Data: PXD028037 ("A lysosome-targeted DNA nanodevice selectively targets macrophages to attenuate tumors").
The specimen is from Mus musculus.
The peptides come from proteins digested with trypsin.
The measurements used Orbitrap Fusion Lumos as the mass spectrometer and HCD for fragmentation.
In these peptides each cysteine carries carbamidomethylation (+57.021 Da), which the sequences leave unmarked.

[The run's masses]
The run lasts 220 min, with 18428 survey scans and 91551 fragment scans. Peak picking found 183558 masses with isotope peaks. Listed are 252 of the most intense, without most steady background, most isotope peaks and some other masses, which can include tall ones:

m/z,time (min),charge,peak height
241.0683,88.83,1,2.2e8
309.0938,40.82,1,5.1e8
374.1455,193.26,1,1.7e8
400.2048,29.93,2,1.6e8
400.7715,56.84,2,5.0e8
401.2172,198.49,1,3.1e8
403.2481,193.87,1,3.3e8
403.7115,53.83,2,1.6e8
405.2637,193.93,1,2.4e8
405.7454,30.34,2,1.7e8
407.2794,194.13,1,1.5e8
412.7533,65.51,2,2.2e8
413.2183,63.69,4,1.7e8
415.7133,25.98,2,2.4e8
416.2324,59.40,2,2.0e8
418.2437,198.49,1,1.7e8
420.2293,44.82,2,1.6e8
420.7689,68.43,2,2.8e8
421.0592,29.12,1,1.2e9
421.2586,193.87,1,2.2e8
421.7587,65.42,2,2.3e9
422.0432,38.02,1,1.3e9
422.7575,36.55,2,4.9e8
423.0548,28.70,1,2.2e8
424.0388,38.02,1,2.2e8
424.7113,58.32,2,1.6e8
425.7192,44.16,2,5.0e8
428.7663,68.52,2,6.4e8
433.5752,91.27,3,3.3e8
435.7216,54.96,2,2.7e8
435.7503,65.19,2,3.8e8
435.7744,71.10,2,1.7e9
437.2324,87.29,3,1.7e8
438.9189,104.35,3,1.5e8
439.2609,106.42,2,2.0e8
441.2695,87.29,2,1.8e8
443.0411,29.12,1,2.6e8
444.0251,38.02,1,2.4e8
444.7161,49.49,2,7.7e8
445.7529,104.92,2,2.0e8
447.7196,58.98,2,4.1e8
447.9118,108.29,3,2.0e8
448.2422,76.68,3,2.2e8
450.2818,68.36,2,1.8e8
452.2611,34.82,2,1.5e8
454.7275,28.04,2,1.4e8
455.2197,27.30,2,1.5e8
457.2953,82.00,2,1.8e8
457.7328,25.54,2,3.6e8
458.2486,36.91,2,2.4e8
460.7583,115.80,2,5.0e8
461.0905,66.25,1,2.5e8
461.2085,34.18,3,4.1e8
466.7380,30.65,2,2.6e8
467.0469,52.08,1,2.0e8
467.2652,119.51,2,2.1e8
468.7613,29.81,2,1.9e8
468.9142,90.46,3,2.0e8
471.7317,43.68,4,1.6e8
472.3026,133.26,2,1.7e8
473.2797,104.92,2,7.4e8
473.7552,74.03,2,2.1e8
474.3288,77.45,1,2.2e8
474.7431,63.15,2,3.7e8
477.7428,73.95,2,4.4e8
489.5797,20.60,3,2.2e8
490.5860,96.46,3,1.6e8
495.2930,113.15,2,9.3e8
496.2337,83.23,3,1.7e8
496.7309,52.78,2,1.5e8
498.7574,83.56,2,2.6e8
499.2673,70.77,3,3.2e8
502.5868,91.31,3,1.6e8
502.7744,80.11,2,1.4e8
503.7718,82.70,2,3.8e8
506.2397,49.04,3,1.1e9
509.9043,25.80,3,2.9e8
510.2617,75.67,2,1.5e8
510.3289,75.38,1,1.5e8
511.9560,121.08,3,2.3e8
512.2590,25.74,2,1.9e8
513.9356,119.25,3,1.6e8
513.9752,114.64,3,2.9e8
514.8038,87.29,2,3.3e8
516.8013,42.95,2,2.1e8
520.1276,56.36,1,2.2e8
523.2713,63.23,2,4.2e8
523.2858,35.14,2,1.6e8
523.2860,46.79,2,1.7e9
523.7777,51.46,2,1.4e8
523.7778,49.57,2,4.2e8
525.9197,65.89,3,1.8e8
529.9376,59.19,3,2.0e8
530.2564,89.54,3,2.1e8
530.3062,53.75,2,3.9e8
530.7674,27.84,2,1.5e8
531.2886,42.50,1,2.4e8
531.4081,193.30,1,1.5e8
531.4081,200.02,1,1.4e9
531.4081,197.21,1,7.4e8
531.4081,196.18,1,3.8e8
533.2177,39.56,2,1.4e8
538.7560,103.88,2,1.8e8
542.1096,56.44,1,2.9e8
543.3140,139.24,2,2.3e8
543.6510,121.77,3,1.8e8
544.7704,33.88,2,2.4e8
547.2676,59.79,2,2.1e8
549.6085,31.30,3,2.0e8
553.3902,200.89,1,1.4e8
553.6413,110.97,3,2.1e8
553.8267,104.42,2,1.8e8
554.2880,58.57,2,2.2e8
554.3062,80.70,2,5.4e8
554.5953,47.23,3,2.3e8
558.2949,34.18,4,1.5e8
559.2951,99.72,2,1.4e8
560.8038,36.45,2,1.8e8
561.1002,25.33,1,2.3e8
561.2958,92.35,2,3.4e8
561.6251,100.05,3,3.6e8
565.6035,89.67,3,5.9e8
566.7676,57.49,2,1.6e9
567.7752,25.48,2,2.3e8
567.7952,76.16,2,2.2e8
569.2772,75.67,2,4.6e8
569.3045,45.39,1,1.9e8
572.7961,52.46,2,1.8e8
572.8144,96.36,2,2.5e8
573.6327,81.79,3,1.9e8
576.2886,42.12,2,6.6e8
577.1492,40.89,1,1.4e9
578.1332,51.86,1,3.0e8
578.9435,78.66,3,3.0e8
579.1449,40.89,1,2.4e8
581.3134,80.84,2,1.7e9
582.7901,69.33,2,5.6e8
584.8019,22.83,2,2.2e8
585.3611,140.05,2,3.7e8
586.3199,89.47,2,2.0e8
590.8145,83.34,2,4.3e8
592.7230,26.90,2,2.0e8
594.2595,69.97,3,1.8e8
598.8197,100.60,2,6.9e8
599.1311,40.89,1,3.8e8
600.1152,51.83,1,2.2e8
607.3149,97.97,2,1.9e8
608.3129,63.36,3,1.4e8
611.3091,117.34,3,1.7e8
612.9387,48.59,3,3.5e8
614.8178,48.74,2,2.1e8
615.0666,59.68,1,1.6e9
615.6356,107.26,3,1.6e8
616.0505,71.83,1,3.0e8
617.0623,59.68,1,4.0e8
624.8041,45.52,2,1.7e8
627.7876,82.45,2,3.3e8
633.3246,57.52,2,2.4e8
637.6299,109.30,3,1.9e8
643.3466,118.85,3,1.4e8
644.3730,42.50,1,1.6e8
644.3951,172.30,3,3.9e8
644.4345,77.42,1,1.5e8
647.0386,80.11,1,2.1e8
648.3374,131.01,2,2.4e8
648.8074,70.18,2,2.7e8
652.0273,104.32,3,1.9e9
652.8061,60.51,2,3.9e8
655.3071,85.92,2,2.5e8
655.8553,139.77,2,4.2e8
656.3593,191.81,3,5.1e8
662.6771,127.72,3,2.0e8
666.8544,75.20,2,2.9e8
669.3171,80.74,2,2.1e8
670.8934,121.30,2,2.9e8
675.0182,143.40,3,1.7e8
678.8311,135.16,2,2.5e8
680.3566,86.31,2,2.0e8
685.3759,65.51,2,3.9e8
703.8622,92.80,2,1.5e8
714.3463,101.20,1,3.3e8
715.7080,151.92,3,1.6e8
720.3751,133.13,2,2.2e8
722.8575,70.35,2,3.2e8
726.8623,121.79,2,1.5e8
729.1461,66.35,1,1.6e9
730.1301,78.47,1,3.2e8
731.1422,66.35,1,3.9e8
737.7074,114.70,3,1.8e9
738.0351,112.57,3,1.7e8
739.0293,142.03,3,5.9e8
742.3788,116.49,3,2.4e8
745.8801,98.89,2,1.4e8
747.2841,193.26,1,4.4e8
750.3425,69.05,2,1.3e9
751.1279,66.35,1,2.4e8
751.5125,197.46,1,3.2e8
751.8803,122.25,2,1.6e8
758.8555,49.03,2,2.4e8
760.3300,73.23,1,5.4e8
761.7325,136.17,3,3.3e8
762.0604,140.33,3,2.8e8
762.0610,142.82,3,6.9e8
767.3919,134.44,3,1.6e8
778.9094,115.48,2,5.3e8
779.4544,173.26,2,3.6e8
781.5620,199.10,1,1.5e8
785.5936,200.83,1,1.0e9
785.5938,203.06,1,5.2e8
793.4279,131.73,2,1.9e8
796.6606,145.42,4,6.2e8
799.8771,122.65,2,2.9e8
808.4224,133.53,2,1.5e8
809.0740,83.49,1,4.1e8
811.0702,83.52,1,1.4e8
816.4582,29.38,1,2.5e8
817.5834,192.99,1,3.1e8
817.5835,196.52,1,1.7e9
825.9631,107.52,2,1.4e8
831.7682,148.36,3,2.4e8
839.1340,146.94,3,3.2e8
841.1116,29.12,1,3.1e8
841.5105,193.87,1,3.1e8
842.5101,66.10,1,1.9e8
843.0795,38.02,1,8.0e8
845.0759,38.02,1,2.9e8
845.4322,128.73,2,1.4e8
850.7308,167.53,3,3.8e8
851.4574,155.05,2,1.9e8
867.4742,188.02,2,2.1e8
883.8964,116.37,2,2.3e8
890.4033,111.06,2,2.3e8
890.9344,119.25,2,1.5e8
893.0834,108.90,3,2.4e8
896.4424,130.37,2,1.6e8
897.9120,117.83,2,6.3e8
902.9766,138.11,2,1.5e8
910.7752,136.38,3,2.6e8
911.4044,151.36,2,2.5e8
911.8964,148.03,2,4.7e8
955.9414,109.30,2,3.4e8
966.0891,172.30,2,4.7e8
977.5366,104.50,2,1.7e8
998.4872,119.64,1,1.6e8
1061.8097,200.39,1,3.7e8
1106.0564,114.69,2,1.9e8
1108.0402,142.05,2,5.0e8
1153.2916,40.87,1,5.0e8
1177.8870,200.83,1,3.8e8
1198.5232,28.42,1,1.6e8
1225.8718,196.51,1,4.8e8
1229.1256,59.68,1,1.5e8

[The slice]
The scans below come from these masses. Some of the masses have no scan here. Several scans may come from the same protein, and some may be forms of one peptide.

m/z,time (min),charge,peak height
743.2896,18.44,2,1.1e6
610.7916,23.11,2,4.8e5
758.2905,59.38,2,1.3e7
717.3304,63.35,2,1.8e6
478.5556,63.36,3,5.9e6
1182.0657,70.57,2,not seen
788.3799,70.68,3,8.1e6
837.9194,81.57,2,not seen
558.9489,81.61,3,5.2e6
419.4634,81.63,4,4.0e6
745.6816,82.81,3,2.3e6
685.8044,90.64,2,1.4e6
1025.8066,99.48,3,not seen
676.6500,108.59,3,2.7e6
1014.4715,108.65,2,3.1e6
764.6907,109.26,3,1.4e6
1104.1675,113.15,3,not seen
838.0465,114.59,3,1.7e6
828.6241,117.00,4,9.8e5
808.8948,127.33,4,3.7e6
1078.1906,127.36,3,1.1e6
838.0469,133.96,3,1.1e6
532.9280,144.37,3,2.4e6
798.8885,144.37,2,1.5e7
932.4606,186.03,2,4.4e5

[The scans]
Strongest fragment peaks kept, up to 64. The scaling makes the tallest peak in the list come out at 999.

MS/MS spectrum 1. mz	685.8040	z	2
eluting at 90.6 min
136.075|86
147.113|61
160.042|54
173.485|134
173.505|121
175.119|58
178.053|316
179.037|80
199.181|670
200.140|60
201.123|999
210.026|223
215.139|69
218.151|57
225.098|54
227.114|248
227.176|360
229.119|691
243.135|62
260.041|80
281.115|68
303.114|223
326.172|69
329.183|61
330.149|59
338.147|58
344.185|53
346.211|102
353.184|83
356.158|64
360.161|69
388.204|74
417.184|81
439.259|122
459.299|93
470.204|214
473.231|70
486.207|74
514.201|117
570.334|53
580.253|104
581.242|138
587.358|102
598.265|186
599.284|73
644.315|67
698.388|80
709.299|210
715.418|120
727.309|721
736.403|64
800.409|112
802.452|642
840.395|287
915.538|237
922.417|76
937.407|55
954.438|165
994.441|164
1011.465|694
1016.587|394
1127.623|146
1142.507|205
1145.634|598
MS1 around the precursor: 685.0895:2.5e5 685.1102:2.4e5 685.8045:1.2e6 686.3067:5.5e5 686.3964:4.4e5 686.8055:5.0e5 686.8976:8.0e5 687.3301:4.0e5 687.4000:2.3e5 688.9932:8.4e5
Top candidate: DLMGNIEQNEHA (prob. 99%)
From: Macrophage mannose receptor 1 (Mrc1, Q61830)
Ions assigned: {"y2": 227.114, "y3": 356.158, "y4": 470.204, "y5": 598.265, "y6": 727.309, "y7": 840.395, "y8": 954.438, "y9": 1011.465, "y10": 1142.507, "b2": 229.119, "b3": 360.161, "b4": 417.184, "b6": 644.315, "y3-H2O": 338.147, "y5-H2O": 580.253, "y5-NH3": 581.242, "y6-H2O": 709.299, "y8-NH3": 937.407, "y9-NH3": 994.441, "b5-NH3": 514.201, "a2": 201.123, "int. IE-CO": 215.139, "int. IE": 243.135, "int. MGN": 303.114}

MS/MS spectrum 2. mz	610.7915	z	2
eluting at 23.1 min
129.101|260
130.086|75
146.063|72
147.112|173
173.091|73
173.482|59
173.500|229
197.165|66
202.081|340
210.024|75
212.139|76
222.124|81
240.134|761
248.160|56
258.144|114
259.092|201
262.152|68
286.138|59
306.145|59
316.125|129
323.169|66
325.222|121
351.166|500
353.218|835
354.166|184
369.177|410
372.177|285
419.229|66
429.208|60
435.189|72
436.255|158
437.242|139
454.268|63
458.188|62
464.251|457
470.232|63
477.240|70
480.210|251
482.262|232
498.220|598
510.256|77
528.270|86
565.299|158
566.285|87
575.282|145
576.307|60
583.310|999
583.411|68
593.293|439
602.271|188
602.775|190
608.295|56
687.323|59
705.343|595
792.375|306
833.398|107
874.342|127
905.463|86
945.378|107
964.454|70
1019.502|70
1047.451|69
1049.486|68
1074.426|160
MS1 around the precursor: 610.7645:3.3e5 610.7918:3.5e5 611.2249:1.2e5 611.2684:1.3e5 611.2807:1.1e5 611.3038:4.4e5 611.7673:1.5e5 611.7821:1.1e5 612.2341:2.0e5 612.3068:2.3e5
Top candidate: NSNLSPGTSDTK (prob. 99%)
From: Macrophage mannose receptor 1 (Mrc1, Q61830)
Ions assigned: {"y1": 147.112, "y2": 248.160, "y6": 608.295, "y7": 705.343, "y8": 792.375, "y9": 905.463, "y10": 1019.502, "y10 2+": 510.256, "b2": 202.081, "b3": 316.125, "b4": 429.208, "y1-H2O": 129.101, "y1-NH3": 130.086, "y7-H2O": 687.323, "precursor-NH3 2+": 602.271, "precursor-NH3 2+ isotope": 602.775}

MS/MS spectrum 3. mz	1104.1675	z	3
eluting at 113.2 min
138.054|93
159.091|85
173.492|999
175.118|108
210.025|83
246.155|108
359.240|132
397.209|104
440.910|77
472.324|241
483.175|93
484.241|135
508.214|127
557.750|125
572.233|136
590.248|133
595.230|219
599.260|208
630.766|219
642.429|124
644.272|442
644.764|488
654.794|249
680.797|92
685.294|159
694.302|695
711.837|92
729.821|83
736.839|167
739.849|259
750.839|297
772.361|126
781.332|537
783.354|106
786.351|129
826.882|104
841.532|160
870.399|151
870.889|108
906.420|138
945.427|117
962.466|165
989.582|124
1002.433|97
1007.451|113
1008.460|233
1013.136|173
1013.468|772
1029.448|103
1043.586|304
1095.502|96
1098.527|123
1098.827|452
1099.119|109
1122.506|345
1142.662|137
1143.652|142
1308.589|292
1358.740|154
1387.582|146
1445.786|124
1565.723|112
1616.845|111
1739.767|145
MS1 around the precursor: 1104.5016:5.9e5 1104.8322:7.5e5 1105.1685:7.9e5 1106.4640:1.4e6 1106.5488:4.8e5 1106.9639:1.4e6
Top candidate: TGDPSGERNDCVVLASSSGLWNNIHCSSYK (prob. 99%)
From: Macrophage mannose receptor 1 (Mrc1, Q61830)
Ions assigned: {"y3": 397.209, "y4": 484.241, "y5": 644.272, "y6": 781.332, "y8": 1008.460, "y9": 1122.506, "y10": 1308.589, "y10 2+": 654.794, "y12 2+": 739.849, "y13": 1565.723, "y13 2+": 783.354, "y14 2+": 826.882, "y15": 1739.767, "y15 2+": 870.399, "y17 2+": 962.466, "y27 3+": 1013.136, "b11 2+": 595.230, "b12 2+": 644.764, "b13": 1387.582, "b13 2+": 694.302, "b14 2+": 750.839, "b15 2+": 786.351, "b19 2+": 945.427, "b13-H2O 2+": 685.294, "imm. W": 159.091}

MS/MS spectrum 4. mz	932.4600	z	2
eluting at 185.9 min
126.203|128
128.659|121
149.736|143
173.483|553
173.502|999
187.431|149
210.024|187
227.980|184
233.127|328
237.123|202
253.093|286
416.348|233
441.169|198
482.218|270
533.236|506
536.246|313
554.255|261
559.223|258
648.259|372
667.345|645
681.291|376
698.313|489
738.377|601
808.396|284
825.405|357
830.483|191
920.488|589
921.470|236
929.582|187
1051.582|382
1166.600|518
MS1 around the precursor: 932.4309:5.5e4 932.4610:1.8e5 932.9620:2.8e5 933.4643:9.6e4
Top candidate: DHTSLLASILDPYSNAF (prob. 99%)
From: Macrophage mannose receptor 1 (Mrc1, Q61830)
Ions assigned: {"y2": 237.123, "y6": 698.313, "b2": 253.093, "b4": 441.169, "b5": 554.255, "b6": 667.345, "b7": 738.377, "b8": 825.405, "b10": 1051.582, "b11": 1166.600, "y6-NH3": 681.291, "b5-H2O": 536.246, "b9-H2O": 920.488, "int. PYSNA": 533.236}

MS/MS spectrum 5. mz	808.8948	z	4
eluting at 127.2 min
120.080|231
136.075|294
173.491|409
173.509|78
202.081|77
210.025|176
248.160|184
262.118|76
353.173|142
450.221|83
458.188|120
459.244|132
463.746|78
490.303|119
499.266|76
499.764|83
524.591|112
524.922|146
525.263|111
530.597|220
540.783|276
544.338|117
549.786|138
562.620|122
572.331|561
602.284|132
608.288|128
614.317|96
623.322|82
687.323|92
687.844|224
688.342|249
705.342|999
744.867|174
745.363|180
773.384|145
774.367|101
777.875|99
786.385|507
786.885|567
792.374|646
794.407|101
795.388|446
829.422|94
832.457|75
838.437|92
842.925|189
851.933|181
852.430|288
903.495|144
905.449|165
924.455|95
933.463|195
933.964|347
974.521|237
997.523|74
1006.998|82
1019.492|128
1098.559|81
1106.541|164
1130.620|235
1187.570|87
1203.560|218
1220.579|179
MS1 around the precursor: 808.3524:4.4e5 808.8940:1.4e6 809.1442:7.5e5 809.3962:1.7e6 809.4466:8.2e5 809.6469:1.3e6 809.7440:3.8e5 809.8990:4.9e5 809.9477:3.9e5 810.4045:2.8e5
Against scan 2, the neutral mass is about 2011.98 Da heavier. Recurring here: scan 2's y2, y6, y7, y8, y9 and y10.
Top candidate: HALHIPQEATFENTLYFNSNLSPGTSDTK (prob. 99%)
From: Macrophage mannose receptor 1 (Mrc1, Q61830)
Ions assigned: {"y2": 248.160, "y4": 450.221, "y6": 608.288, "y7": 705.342, "y7 2+": 353.173, "y8": 792.374, "y9": 905.449, "y10": 1019.492, "y11": 1106.541, "y12": 1220.579, "b4": 459.244, "b5": 572.331, "b8 2+": 463.746, "b9": 997.523, "b9 2+": 499.266, "b10": 1098.559, "b10 2+": 549.786, "b11 2+": 623.322, "b12 2+": 687.844, "b13 2+": 744.867, "b14 2+": 795.388, "b14 3+": 530.597, "b15 2+": 851.933, "b16 2+": 933.463, "b17 2+": 1006.998, "y7-H2O": 687.323, "y8-H2O": 774.367, "y12-NH3": 1203.560, "y12-NH3 2+": 602.284, "b10-H2O 2+": 540.783, "b11-H2O 2+": 614.317, "b14-H2O 2+": 786.385, "b14-NH3 2+": 786.885, "b15-H2O 2+": 842.925, "b16-H2O 2+": 924.455, "a5": 544.338, "int. NS": 202.081, "int. FN": 262.118, "int. PGTSD": 458.188, "imm. F": 120.080, "imm. Y": 136.075, "b9 2+ isotope": 499.764, "b12 2+ isotope": 688.342, "b13 2+ isotope": 745.363, "b15 2+ isotope": 852.430, "b16 2+ isotope": 933.964}

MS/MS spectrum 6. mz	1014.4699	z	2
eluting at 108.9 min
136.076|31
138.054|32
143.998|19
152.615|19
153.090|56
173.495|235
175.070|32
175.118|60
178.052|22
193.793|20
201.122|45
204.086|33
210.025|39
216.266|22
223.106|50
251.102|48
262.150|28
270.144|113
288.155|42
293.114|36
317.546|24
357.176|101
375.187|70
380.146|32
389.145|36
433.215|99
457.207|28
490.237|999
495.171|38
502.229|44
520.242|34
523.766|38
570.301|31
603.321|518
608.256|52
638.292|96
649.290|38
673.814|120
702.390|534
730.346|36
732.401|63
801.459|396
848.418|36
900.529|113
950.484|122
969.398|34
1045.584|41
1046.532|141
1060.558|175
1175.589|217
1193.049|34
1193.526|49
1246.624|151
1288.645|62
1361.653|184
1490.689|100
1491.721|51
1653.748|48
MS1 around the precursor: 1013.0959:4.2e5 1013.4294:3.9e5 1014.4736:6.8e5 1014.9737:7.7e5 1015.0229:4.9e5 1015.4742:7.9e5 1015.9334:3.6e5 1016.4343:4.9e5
Top candidate: SSLSYEDADCVVVIGGNSR (prob. 99%)
From: Macrophage mannose receptor 1 (Mrc1, Q61830)
Ions assigned: {"y1": 175.118, "y2": 262.150, "y4": 433.215, "y5": 490.237, "y6": 603.321, "y7": 702.390, "y8": 801.459, "y9": 900.529, "y10": 1060.558, "y11": 1175.589, "y12": 1246.624, "y13": 1361.653, "y14": 1490.689, "y15": 1653.748, "b2": 175.070, "b3": 288.155, "b4": 375.187, "b3-H2O": 270.144, "b4-H2O": 357.176, "b5-H2O": 520.242, "b6-H2O": 649.290, "int. SL": 201.122, "int. SY-CO": 223.106, "int. SY": 251.102, "int. YE": 293.114, "int. SYE": 380.146, "int. SYED": 495.171, "imm. Y": 136.076}

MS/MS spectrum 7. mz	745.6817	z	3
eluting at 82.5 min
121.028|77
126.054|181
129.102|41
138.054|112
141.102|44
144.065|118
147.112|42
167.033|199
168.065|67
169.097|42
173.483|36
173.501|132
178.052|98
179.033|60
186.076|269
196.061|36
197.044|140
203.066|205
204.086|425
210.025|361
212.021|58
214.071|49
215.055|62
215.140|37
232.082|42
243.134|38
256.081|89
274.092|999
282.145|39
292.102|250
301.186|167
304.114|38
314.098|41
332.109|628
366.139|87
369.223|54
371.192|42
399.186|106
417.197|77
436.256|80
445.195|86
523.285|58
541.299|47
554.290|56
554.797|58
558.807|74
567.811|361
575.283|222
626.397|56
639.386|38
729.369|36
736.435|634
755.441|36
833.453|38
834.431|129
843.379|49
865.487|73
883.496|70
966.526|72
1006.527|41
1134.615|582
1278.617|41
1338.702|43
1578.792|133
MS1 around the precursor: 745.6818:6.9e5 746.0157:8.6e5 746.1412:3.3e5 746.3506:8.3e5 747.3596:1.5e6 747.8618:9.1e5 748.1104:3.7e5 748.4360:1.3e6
Top candidate: SDEIPATEPPQLPGK with O-linked sugar of composition HexNAc1Hex1NeuAc1 (+656.228 Da); the site is not settled (prob. 90%)
From: Macrophage mannose receptor 1 (Mrc1, Q61830)
Ions assigned: {"y1": 147.112, "y3": 301.186, "y6": 639.386, "y7": 736.435, "y8": 865.487, "y9": 966.526, "y11": 1134.615, "y11 2+": 567.811, "b2": 203.066, "b3": 332.109, "b4": 445.195, "b8": 843.379, "b12": 1278.617, "y1-H2O": 129.102, "y11-H2O 2+": 558.807, "b3-H2O": 314.098, "a3": 304.114, "a4": 417.197, "HexNAc fragment oxonium": 138.054, "HexNAc fragment oxonium": 144.065, "HexNAc-2H2O oxonium": 168.065, "HexNAc-H2O oxonium": 186.076, "HexNAc oxonium": 204.086, "NeuAc-H2O oxonium": 274.092, "NeuAc oxonium": 292.102, "HexHexNAc oxonium": 366.139, "Y0": 1578.792, "int. PA-CO": 141.102, "int. PA": 169.097, "int. EI-CO": 215.140, "int. EI": 243.134, "int. PATE": 399.186, "int. PPQL": 436.256}

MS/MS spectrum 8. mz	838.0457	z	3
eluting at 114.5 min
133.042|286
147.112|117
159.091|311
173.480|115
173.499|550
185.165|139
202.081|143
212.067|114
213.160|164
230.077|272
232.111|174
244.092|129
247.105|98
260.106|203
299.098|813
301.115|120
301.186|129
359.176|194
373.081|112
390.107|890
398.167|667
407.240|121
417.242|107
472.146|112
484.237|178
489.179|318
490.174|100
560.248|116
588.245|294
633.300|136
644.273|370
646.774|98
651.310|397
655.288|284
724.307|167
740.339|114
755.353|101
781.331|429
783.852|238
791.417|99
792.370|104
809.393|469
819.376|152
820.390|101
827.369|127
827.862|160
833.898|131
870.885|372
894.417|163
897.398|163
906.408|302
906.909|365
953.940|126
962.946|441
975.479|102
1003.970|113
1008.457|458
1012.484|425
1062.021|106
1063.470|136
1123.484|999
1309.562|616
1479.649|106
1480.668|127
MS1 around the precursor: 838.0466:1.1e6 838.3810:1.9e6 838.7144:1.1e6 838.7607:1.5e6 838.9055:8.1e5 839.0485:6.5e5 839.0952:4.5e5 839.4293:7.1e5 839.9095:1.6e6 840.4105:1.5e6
Against scan 3, this peptide measures about 798.37 Da lighter. The peaks in common include scan 3's y4, y5, y6 and y8.
Top candidate: NDCVVLASSSGLWN(+0.98)NIHCSSYK (prob. 95%)
From: Macrophage mannose receptor 1 (Mrc1, Q61830)
Ions assigned: {"y1": 147.112, "y4": 484.237, "y5": 644.273, "y6": 781.331, "y7": 894.417, "y8": 1008.457, "y9": 1123.484, "y10": 1309.562, "y10 2+": 655.288, "y12 2+": 740.339, "y13 2+": 783.852, "y14 2+": 827.369, "y15 2+": 870.885, "y16 2+": 906.408, "y17 2+": 962.946, "y18 2+": 1012.484, "y19 2+": 1062.021, "b2": 230.077, "b3": 390.107, "b4": 489.179, "b5": 588.245, "y10-NH3 2+": 646.774, "y16-H2O 2+": 897.398, "y17-H2O 2+": 953.940, "y18-NH3 2+": 1003.970, "b2-H2O": 212.067, "b3-NH3": 373.081, "b4-NH3": 472.146, "a2": 202.081, "a5": 560.248, "int. VL-CO": 185.165, "int. VL": 213.160, "int. CV-CO": 232.111, "int. CV": 260.106, "int. CVV": 359.176, "imm. C(cam)": 133.042, "imm. W": 159.091, "y16 2+ isotope": 906.909}

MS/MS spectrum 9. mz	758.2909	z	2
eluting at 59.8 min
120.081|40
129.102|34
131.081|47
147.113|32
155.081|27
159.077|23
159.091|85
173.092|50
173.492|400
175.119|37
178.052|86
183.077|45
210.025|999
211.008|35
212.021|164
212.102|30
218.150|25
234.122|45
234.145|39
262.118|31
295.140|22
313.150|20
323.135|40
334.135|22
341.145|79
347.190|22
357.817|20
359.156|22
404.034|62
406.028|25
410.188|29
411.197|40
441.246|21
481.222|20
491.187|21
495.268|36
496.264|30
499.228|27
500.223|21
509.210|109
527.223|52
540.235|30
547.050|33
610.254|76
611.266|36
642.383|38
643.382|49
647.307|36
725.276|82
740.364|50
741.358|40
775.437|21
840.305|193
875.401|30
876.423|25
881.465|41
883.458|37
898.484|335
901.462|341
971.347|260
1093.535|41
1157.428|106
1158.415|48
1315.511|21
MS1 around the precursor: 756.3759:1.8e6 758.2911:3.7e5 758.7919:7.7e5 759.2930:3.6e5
Top candidate: EAGTWMDDTCDSK (prob. 99%)
From: Macrophage mannose receptor 1 (Mrc1, Q61830)
Ions assigned: {"y1": 147.113, "y2": 234.145, "y4": 509.210, "y5": 610.254, "y6": 725.276, "y7": 840.305, "y8": 971.347, "y9": 1157.428, "y11": 1315.511, "b4": 359.156, "y1-H2O": 129.102, "y4-H2O": 491.187, "b2-H2O": 183.077, "b4-H2O": 341.145, "b5-H2O": 527.223, "a2": 173.092, "imm. W": 159.091}

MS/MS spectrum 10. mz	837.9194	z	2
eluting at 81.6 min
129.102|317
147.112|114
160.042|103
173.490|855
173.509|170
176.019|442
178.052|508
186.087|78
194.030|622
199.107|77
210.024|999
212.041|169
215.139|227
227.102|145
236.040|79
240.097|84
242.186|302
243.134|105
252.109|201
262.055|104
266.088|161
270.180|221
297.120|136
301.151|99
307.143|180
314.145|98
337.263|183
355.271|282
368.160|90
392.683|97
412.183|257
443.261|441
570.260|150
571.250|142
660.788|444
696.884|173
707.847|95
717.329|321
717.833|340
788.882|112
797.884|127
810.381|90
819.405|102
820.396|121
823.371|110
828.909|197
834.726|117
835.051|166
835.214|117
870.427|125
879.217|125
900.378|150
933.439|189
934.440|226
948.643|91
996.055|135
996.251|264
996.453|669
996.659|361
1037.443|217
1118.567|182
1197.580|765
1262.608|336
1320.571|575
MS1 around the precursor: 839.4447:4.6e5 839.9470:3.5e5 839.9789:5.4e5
Top candidate: LKLPWHEAETYCK (prob. 99%)
From: Macrophage mannose receptor 1 (Mrc1, Q61830)
Ions assigned: {"y1": 147.112, "y2": 307.143, "y4": 571.250, "y7": 900.378, "y8": 1037.443, "y10": 1320.571, "y10 2+": 660.788, "y11 2+": 717.329, "b2": 242.186, "b3": 355.271, "y1-H2O": 129.102, "b3-H2O": 337.263, "precursor-H2O 2+": 828.909, "y11 2+ isotope": 717.833}

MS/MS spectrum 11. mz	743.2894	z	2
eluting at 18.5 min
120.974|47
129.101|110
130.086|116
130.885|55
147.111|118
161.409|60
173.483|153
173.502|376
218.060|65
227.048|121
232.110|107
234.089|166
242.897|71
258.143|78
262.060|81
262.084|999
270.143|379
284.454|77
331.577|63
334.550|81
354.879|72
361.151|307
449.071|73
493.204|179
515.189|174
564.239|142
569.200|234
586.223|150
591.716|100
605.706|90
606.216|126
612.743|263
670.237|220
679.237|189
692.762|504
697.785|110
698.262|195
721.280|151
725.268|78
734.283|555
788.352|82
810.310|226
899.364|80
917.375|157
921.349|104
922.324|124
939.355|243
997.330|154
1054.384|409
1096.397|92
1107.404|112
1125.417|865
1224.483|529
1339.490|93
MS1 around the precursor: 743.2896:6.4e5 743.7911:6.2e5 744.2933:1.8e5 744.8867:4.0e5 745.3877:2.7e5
Top candidate: TCVADESHAGCEK + a sodium ion in place of a proton (+21.982 Da) (site open) (prob. 90%)
From: Albumin (ALB, P02769, Bos taurus), a common contaminant
Ions assigned: {"y1": 147.111, "y4": 493.204, "y5": 564.239, "y8": 917.375, "y9": 1054.384, "y10": 1125.417, "y11": 1224.483, "y11 2+": 612.743, "y12 2+": 692.762, "b2": 262.084, "b3": 361.151, "b5": 569.200, "b8": 922.324, "b11 2+": 605.706, "b12 2+": 670.237, "y1-H2O": 129.101, "y1-NH3": 130.086, "y2-H2O": 258.143, "y8-H2O": 899.364, "y10-H2O": 1107.404, "a2": 234.089, "precursor-H2O 2+": 734.283, "int. GC": 218.060}

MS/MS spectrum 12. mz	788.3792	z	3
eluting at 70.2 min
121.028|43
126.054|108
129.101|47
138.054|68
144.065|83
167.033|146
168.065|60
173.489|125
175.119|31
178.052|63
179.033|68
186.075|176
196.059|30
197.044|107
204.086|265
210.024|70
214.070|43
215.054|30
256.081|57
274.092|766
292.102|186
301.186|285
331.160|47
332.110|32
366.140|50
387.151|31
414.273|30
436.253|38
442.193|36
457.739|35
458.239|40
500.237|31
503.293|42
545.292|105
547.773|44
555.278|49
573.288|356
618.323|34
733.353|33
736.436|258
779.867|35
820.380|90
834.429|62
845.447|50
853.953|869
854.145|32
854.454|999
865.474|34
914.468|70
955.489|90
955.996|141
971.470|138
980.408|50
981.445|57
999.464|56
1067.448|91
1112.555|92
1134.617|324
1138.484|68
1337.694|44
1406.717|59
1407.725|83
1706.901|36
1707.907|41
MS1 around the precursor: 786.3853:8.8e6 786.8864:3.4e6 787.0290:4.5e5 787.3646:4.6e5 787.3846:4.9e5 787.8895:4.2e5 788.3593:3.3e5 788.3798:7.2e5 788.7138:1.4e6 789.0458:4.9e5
Top candidate: KSDEIPATEPPQLPGK with O-linked sugar of composition HexNAc1Hex1NeuAc1 (+656.228 Da); the site is not settled (prob. 90%)
From: Macrophage mannose receptor 1 (Mrc1, Q61830)
Ions assigned: {"y3": 301.186, "y4": 414.273, "y7": 736.436, "y8": 865.474, "y11": 1134.617, "b3": 331.160, "b5": 573.288, "b9": 971.470, "b13": 1406.717, "y1-H2O": 129.101, "b4-H2O": 442.193, "b5-H2O": 555.278, "a5": 545.292, "HexNAc fragment oxonium": 138.054, "HexNAc fragment oxonium": 144.065, "HexNAc-2H2O oxonium": 168.065, "HexNAc-H2O oxonium": 186.075, "HexNAc oxonium": 204.086, "NeuAc-H2O oxonium": 274.092, "NeuAc oxonium": 292.102, "HexHexNAc oxonium": 366.140, "Y0 2+": 853.953, "Y1 2+": 955.489, "Y0": 1706.901, "int. SDE": 332.110, "int. PPQL": 436.253, "Y0 2+ isotope": 854.454, "Y1 2+ isotope": 955.996, "b13 isotope": 1407.725, "Y0 isotope": 1707.907}

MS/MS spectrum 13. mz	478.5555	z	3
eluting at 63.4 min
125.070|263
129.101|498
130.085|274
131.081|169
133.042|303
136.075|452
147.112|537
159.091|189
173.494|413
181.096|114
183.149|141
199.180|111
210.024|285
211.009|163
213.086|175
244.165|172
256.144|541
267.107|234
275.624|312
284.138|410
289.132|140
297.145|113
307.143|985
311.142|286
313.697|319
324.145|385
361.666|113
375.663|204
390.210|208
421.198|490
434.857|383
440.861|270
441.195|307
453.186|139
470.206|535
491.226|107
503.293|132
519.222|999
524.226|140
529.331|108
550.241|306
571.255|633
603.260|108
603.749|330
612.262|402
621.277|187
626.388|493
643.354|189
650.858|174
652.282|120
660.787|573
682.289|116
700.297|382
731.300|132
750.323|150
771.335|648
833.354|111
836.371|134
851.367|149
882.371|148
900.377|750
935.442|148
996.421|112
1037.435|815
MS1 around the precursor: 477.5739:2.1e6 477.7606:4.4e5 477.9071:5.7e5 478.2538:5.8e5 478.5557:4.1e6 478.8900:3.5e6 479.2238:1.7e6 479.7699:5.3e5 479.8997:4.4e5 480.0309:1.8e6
Relative to scan 10, the neutral mass is about 241.18 Da lighter. Recurring here: that scan's y1, y2, y4, y7, y8 and y10 2+.
Top candidate: LPWHEAETYCK (prob. 99%)
From: Macrophage mannose receptor 1 (Mrc1, Q61830)
Ions assigned: {"y1": 147.112, "y2": 307.143, "y3": 470.206, "y4": 571.255, "y5": 700.297, "y6": 771.335, "y7": 900.377, "y8": 1037.435, "y8 2+": 519.222, "y9 2+": 612.262, "y10 2+": 660.787, "y10 3+": 440.861, "y1-H2O": 129.101, "y1-NH3": 130.085, "y2-H2O": 289.132, "y5-H2O": 682.289, "y7-H2O": 882.371, "y9-H2O 2+": 603.260, "y9-NH3 2+": 603.749, "a2": 183.149, "int. PW-CO": 256.144, "int. HE": 267.107, "int. PW": 284.138, "int. WH": 324.145, "int. PWH": 421.198, "int. WHE": 453.186, "int. WHEA": 524.226, "int. PWHE": 550.241, "int. PWHEA": 621.277, "int. PWHEAE": 750.323, "imm. C(cam)": 133.042, "imm. Y": 136.075, "imm. W": 159.091, "y10 3+ isotope": 441.195}

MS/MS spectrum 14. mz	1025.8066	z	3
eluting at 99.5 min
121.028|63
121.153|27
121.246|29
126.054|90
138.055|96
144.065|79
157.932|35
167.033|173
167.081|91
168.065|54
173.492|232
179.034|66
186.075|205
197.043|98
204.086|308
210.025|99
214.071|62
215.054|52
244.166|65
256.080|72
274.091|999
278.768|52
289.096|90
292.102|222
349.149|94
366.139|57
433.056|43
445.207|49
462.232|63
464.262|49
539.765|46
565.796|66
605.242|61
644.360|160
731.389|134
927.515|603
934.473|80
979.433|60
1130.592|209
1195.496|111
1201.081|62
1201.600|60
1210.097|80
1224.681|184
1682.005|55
Top candidate: unknown

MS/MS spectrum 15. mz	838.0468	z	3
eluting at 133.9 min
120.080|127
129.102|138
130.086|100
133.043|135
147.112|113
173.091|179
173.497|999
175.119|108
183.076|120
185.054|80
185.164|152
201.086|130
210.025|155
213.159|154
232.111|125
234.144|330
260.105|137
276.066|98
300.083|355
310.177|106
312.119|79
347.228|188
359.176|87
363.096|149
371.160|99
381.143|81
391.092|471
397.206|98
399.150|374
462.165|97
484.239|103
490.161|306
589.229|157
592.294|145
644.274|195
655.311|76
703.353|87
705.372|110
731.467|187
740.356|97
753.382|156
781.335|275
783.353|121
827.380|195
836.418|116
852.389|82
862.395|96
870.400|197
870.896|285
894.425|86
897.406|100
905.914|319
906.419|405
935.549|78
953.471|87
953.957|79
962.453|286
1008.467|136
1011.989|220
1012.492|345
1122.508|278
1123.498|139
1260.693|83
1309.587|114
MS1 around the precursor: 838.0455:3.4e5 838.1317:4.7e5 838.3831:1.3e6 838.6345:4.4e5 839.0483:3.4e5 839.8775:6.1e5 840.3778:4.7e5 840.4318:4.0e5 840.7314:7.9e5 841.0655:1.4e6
Same precursor as scan 8, but 19 min later. A modification may sit on another residue here, which would move the fragments between the two sites. Shared peaks include scan 8's y1, y4, y5, y6, y7 and y8.
Top candidate: N(+0.98)DCVVLASSSGLWNNIHCSSYK (prob. 98%)
From: Macrophage mannose receptor 1 (Mrc1, Q61830)
Ions assigned: {"y1": 147.112, "y2": 310.177, "y3": 397.206, "y4": 484.239, "y5": 644.274, "y6": 781.335, "y7": 894.425, "y8": 1008.467, "y9": 1122.508, "y13 2+": 783.353, "y15 2+": 870.400, "y16 2+": 905.914, "y17 2+": 962.453, "y18 2+": 1011.989, "b3": 391.092, "b4": 490.161, "b5": 589.229, "y1-H2O": 129.102, "y1-NH3": 130.086, "y16-NH3 2+": 897.406, "y17-NH3 2+": 953.957, "a3": 363.096, "a4": 462.165, "int. CVV": 359.176, "imm. C(cam)": 133.043, "y15 2+ isotope": 870.896, "y16 2+ isotope": 906.419, "y18 2+ isotope": 1012.492}

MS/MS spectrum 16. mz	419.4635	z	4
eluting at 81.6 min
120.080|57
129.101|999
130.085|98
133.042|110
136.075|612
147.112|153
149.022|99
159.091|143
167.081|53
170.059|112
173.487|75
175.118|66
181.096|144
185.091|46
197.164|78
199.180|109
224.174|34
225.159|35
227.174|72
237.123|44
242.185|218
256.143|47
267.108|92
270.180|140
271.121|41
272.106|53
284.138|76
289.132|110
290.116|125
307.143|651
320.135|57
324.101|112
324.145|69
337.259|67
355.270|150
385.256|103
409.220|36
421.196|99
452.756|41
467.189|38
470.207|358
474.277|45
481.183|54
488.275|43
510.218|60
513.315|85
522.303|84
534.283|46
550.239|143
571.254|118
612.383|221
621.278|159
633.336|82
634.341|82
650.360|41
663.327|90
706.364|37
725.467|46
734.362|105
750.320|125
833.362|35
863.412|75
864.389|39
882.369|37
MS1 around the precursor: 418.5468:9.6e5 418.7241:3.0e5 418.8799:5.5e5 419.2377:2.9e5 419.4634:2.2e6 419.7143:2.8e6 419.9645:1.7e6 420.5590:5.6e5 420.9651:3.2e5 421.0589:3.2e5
The same neutral mass as scan 10, at another charge and at about the same time. Shared peaks include scan 10's b2, b3, y1, y2 and y4.
Top candidate: LKLPWHEAETYCK (prob. 99%)
From: Macrophage mannose receptor 1 (Mrc1, Q61830)
Ions assigned: {"y1": 147.112, "y2": 307.143, "y3": 470.207, "y4": 571.254, "b2": 242.185, "b3": 355.270, "b7 2+": 452.756, "b8 2+": 488.275, "y1-H2O": 129.101, "y1-NH3": 130.085, "y2-H2O": 289.132, "y2-NH3": 290.116, "y7-H2O": 882.369, "y8-H2O 2+": 510.218, "b2-H2O": 224.174, "b2-NH3": 225.159, "b3-H2O": 337.259, "int. PWH": 421.196, "int. HEAE": 467.189, "int. LPWH": 534.283, "int. PWHE": 550.239, "int. PWHEA": 621.278, "int. PWHEAE": 750.320, "imm. C(cam)": 133.042, "imm. Y": 136.075, "imm. W": 159.091}

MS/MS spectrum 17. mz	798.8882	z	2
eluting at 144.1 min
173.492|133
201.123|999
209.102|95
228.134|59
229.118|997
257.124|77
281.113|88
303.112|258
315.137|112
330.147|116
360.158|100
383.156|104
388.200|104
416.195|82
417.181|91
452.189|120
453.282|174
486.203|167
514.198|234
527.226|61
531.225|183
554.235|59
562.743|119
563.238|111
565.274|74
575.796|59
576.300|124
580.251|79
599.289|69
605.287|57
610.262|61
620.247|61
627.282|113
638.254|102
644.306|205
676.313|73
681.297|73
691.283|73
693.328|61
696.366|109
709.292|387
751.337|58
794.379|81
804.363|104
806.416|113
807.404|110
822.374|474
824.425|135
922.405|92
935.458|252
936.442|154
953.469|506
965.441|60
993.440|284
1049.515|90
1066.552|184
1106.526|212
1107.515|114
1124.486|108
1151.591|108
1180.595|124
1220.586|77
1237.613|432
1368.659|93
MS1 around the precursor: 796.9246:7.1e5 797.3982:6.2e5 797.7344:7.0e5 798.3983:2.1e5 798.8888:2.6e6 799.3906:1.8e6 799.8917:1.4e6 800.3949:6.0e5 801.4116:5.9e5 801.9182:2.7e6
Relative to scan 1, this peptide measures about 226.17 Da heavier. Shared peaks include that scan's b2, b3, b4 and b6. Moved by the same mass: that scan's y2 to 453.282 (y4 here), y4 to 696.366 (y6 here), y5 to 824.425 (y7 here), y6 to 953.469 (y8 here), y7 to 1066.552 (y9 here).
Top candidate: DLMGNIEQNEHAII (prob. 99%)
From: Macrophage mannose receptor 1 (Mrc1, Q61830)
Ions assigned: {"y4": 453.282, "y6": 696.366, "y7": 824.425, "y8": 953.469, "y9": 1066.552, "y10": 1180.595, "y11": 1237.613, "y12": 1368.659, "b2": 229.118, "b3": 360.158, "b4": 417.181, "b5": 531.225, "b6": 644.306, "y7-H2O": 806.416, "y7-NH3": 807.404, "y8-H2O": 935.458, "y8-NH3": 936.442, "y11-NH3": 1220.586, "y12-NH3 2+": 676.313, "b5-NH3": 514.198, "b6-NH3": 627.282, "a2": 201.123, "int. HA": 209.102, "int. NI": 228.134, "int. MGN": 303.112, "int. LMGN": 416.195, "int. NEHA": 452.189}

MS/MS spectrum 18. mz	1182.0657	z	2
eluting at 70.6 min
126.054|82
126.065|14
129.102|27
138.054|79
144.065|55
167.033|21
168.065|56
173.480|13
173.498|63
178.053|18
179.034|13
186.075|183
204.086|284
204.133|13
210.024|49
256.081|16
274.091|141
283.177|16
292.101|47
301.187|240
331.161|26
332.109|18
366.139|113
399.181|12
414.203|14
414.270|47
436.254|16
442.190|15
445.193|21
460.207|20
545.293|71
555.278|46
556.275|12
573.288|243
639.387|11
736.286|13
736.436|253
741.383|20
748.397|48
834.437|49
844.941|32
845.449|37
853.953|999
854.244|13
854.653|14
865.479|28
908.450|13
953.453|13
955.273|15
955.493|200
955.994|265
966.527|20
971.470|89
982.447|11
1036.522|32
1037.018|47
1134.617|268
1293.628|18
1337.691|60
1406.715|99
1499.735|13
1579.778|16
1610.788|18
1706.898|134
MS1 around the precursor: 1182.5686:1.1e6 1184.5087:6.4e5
Top candidate: KSDEIPATEPPQLPGK with O-linked sugar of composition HexNAc1Hex1NeuAc1 (+656.228 Da); the site is not settled (prob. 90%)
From: Macrophage mannose receptor 1 (Mrc1, Q61830)
Ions assigned: {"y2": 204.133, "y3": 301.187, "y4": 414.270, "y6": 639.387, "y7": 736.436, "y8": 865.479, "y9": 966.527, "y11": 1134.617, "b3": 331.161, "b4": 460.207, "b5": 573.288, "b7": 741.383, "b9": 971.470, "b12": 1293.628, "b13": 1406.715, "y1-H2O": 129.102, "y3-H2O": 283.177, "b4-H2O": 442.190, "b5-H2O": 555.278, "b9-H2O": 953.453, "a5": 545.293, "HexNAc fragment oxonium": 138.054, "HexNAc fragment oxonium": 144.065, "HexNAc-2H2O oxonium": 168.065, "HexNAc-H2O oxonium": 186.075, "HexNAc oxonium": 204.086, "NeuAc-H2O oxonium": 274.091, "NeuAc oxonium": 292.101, "HexHexNAc oxonium": 366.139, "Y0 2+": 853.953, "Y1 2+": 955.493, "Y0": 1706.898, "int. SDE": 332.109, "int. PPQL": 436.254, "int. SDEI": 445.193, "Y1 2+ isotope": 955.994}

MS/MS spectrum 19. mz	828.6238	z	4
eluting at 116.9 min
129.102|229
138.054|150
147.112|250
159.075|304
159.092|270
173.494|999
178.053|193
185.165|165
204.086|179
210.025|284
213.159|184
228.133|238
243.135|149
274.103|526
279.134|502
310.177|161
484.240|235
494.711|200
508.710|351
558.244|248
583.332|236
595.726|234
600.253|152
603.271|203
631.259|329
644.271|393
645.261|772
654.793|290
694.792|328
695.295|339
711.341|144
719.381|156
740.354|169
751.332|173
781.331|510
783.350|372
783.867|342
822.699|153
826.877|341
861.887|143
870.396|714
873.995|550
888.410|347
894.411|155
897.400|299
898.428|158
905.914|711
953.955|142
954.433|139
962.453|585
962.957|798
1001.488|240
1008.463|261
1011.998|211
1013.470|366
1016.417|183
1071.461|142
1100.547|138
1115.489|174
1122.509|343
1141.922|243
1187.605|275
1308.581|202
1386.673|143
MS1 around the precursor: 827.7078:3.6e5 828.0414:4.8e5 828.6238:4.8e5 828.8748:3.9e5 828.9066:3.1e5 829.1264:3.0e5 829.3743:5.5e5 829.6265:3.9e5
Relative to scan 3, this peptide measures about 0.99 Da heavier. The peaks in common include scan 3's y8, y9, y10, y10 2+, y13 2+, y14 2+, y15 2+ and y17 2+. Shifted by that mass, divided by the ion's charge: scan 3's b11 2+ to 595.726, b12 2+ to 645.261, b13 2+ to 694.792, b14 2+ to 751.332, y27 3+ to 1013.470.
Top candidate: TGDPSGERN(+0.98)DCVVLASSSGLWNNIHCSSYK (prob. 85%) or TGDPSGER(+0.98)NDCVVLASSSGLWNNIHCSSYK (prob. 5%)
From: Macrophage mannose receptor 1 (Mrc1, Q61830)
Ions assigned under the best match: {"y1": 147.112, "y2": 310.177, "y4": 484.240, "y5": 644.271, "y6": 781.331, "y7": 894.411, "y8": 1008.463, "y9": 1122.509, "y10": 1308.581, "y10 2+": 654.793, "y11 2+": 711.341, "y13 2+": 783.350, "y14 2+": 826.877, "y15 2+": 870.396, "y16 2+": 905.914, "y17 2+": 962.453, "y18 2+": 1011.998, "y27 3+": 1013.470, "b2": 159.075, "b3": 274.103, "b11 2+": 595.726, "b12 2+": 645.261, "b13 2+": 694.792, "b14 2+": 751.332, "y1-H2O": 129.102, "y15-NH3 2+": 861.887, "y16-NH3 2+": 897.400, "y17-NH3 2+": 953.955, "int. VL-CO": 185.165, "int. VL": 213.159, "int. NI": 228.133, "imm. W": 159.092, "b13 2+ isotope": 695.295, "y17 2+ isotope": 962.957}

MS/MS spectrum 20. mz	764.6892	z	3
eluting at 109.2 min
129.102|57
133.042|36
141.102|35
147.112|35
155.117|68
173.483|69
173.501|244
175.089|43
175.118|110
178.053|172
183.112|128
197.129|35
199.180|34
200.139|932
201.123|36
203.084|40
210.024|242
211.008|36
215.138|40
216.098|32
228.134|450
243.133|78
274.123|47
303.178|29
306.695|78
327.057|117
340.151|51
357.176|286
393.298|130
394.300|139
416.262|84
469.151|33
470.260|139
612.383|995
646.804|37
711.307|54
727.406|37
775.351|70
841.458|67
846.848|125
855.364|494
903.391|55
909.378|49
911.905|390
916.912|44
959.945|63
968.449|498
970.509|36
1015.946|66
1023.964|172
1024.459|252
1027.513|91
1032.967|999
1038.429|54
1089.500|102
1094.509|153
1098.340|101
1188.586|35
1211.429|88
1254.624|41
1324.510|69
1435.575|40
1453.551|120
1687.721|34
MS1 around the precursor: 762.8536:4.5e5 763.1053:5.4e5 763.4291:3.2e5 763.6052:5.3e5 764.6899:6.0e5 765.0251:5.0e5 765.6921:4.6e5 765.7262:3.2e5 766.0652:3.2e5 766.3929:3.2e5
Top candidate: NIELICQENEGENDPVLQR with a sodium ion in place of a proton (+21.982 Da) (unlocalised) (prob. 90%)
From: Microtubule-associated protein RP/EB family member 1 (Mapre1, Q61166)
Ions assigned: {"y1": 175.118, "y2": 303.178, "y3": 416.262, "y5": 612.383, "y5 2+": 306.695, "y6": 727.406, "y7": 841.458, "y8": 970.509, "y9": 1027.513, "y11 2+": 646.804, "y12 2+": 711.307, "y13 2+": 775.351, "y14 2+": 855.364, "y15 2+": 911.905, "y16 2+": 968.449, "y17 2+": 1032.967, "y18 2+": 1089.500, "b2": 228.134, "b3": 357.176, "b4": 470.260, "y14-NH3 2+": 846.848, "y15-NH3 2+": 903.391, "y16-NH3 2+": 959.945, "y17-H2O 2+": 1023.964, "y17-NH3 2+": 1024.459, "b3-NH3": 340.151, "a2": 200.139, "int. PV": 197.129, "int. IE-CO": 215.138, "int. IE": 243.133, "int. IC": 274.123, "imm. C(cam)": 133.042}

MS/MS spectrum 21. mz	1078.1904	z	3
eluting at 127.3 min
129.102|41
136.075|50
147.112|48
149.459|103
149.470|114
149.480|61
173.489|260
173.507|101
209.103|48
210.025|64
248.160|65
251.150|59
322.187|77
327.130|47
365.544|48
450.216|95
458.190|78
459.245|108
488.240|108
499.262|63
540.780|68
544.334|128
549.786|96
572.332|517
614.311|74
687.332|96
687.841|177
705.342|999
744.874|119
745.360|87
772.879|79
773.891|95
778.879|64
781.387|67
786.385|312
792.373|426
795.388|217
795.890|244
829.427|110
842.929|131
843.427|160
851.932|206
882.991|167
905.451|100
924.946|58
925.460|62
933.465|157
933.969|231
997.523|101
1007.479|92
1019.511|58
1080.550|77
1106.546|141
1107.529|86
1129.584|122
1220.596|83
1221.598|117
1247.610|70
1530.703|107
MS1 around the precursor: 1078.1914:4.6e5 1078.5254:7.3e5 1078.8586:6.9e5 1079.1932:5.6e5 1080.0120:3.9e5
Same neutral mass as scan 5, at another charge and at about the same time. The peaks in common include that scan's y2, y4, y7, y8, y9, y10, y11 and y12.
Top candidate: HALHIPQEATFENTLYFNSNLSPGTSDTK (prob. 99%)
From: Macrophage mannose receptor 1 (Mrc1, Q61830)
Ions assigned: {"y1": 147.112, "y2": 248.160, "y4": 450.216, "y7": 705.342, "y8": 792.373, "y9": 905.451, "y10": 1019.511, "y11": 1106.546, "y12": 1220.596, "y14": 1530.703, "b2": 209.103, "b3": 322.187, "b4": 459.245, "b5": 572.332, "b9": 997.523, "b9 2+": 499.262, "b10 2+": 549.786, "b12 2+": 687.841, "b13 2+": 744.874, "b14 2+": 795.388, "b15 2+": 851.932, "b16 2+": 933.465, "b19 2+": 1107.529, "y1-H2O": 129.102, "y7-H2O": 687.332, "b10-H2O": 1080.550, "b10-H2O 2+": 540.780, "b11-H2O 2+": 614.311, "b14-H2O 2+": 786.385, "b15-H2O 2+": 842.929, "b15-NH3 2+": 843.427, "b16-NH3 2+": 924.946, "a5": 544.334, "int. LH": 251.150, "int. PGTSD": 458.190, "imm. Y": 136.075, "b14 2+ isotope": 795.890, "b16 2+ isotope": 933.969, "y12 isotope": 1221.598}

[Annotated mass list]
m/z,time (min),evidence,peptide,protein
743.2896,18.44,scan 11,"TCVADESHAGCEK, carrying a sodium ion in place of a proton (+21.982 Da) at an undetermined site","ALB of Bos taurus, a contaminant"
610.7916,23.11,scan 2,NSNLSPGTSDTK,Mrc1
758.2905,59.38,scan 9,EAGTWMDDTCDSK,Mrc1
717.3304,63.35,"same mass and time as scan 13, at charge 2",LPWHEAETYCK,Mrc1
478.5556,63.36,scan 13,LPWHEAETYCK,Mrc1
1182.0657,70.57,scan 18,"KSDEIPATEPPQLPGK and O-linked sugar of composition HexNAc1Hex1NeuAc1 (+656.228 Da), position not fixed by the fragments",Mrc1
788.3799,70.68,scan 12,KSDEIPATEPPQLPGK + O-linked sugar of composition HexNAc1Hex1NeuAc1 (+656.228 Da) (site open),Mrc1
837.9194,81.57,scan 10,LKLPWHEAETYCK,Mrc1
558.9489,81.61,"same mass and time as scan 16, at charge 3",LKLPWHEAETYCK,Mrc1
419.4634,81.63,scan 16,LKLPWHEAETYCK,Mrc1
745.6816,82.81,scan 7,"SDEIPATEPPQLPGK, carrying O-linked sugar of composition HexNAc1Hex1NeuAc1 (+656.228 Da) at an undetermined site",Mrc1
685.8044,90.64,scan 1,DLMGNIEQNEHA,Mrc1
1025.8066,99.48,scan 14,unassigned,-
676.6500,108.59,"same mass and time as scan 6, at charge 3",SSLSYEDADCVVVIGGNSR,Mrc1
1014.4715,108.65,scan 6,SSLSYEDADCVVVIGGNSR,Mrc1
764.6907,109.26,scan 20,NIELICQENEGENDPVLQR with a sodium ion in place of a proton (+21.982 Da) (unlocalised),Mapre1
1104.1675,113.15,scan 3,TGDPSGERNDCVVLASSSGLWNNIHCSSYK,Mrc1
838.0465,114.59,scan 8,NDCVVLASSSGLWN(+0.98)NIHCSSYK,Mrc1
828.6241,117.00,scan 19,TGDPSGERN(+0.98)DCVVLASSSGLWNNIHCSSYK (site uncertain),Mrc1
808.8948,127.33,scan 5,HALHIPQEATFENTLYFNSNLSPGTSDTK,Mrc1
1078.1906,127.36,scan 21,HALHIPQEATFENTLYFNSNLSPGTSDTK,Mrc1
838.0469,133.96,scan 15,N(+0.98)DCVVLASSSGLWNNIHCSSYK,Mrc1
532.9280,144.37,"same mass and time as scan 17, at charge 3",DLMGNIEQNEHAII,Mrc1
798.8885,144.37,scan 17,DLMGNIEQNEHAII,Mrc1
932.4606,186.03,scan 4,DHTSLLASILDPYSNAF,Mrc1

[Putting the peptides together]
- Scans 1, 2, 3, 4, 5, 6, 7, 8, 9, 10, 12, 13, 15, 16, 17, 18, 19 and 21: 13 peptides of Macrophage mannose receptor 1 (Mrc1, Q61830). These scans cover residues 1042-1073, 1111-1140, 1213-1228, 1321-1350 and 1414-1456 of its 1456 residues.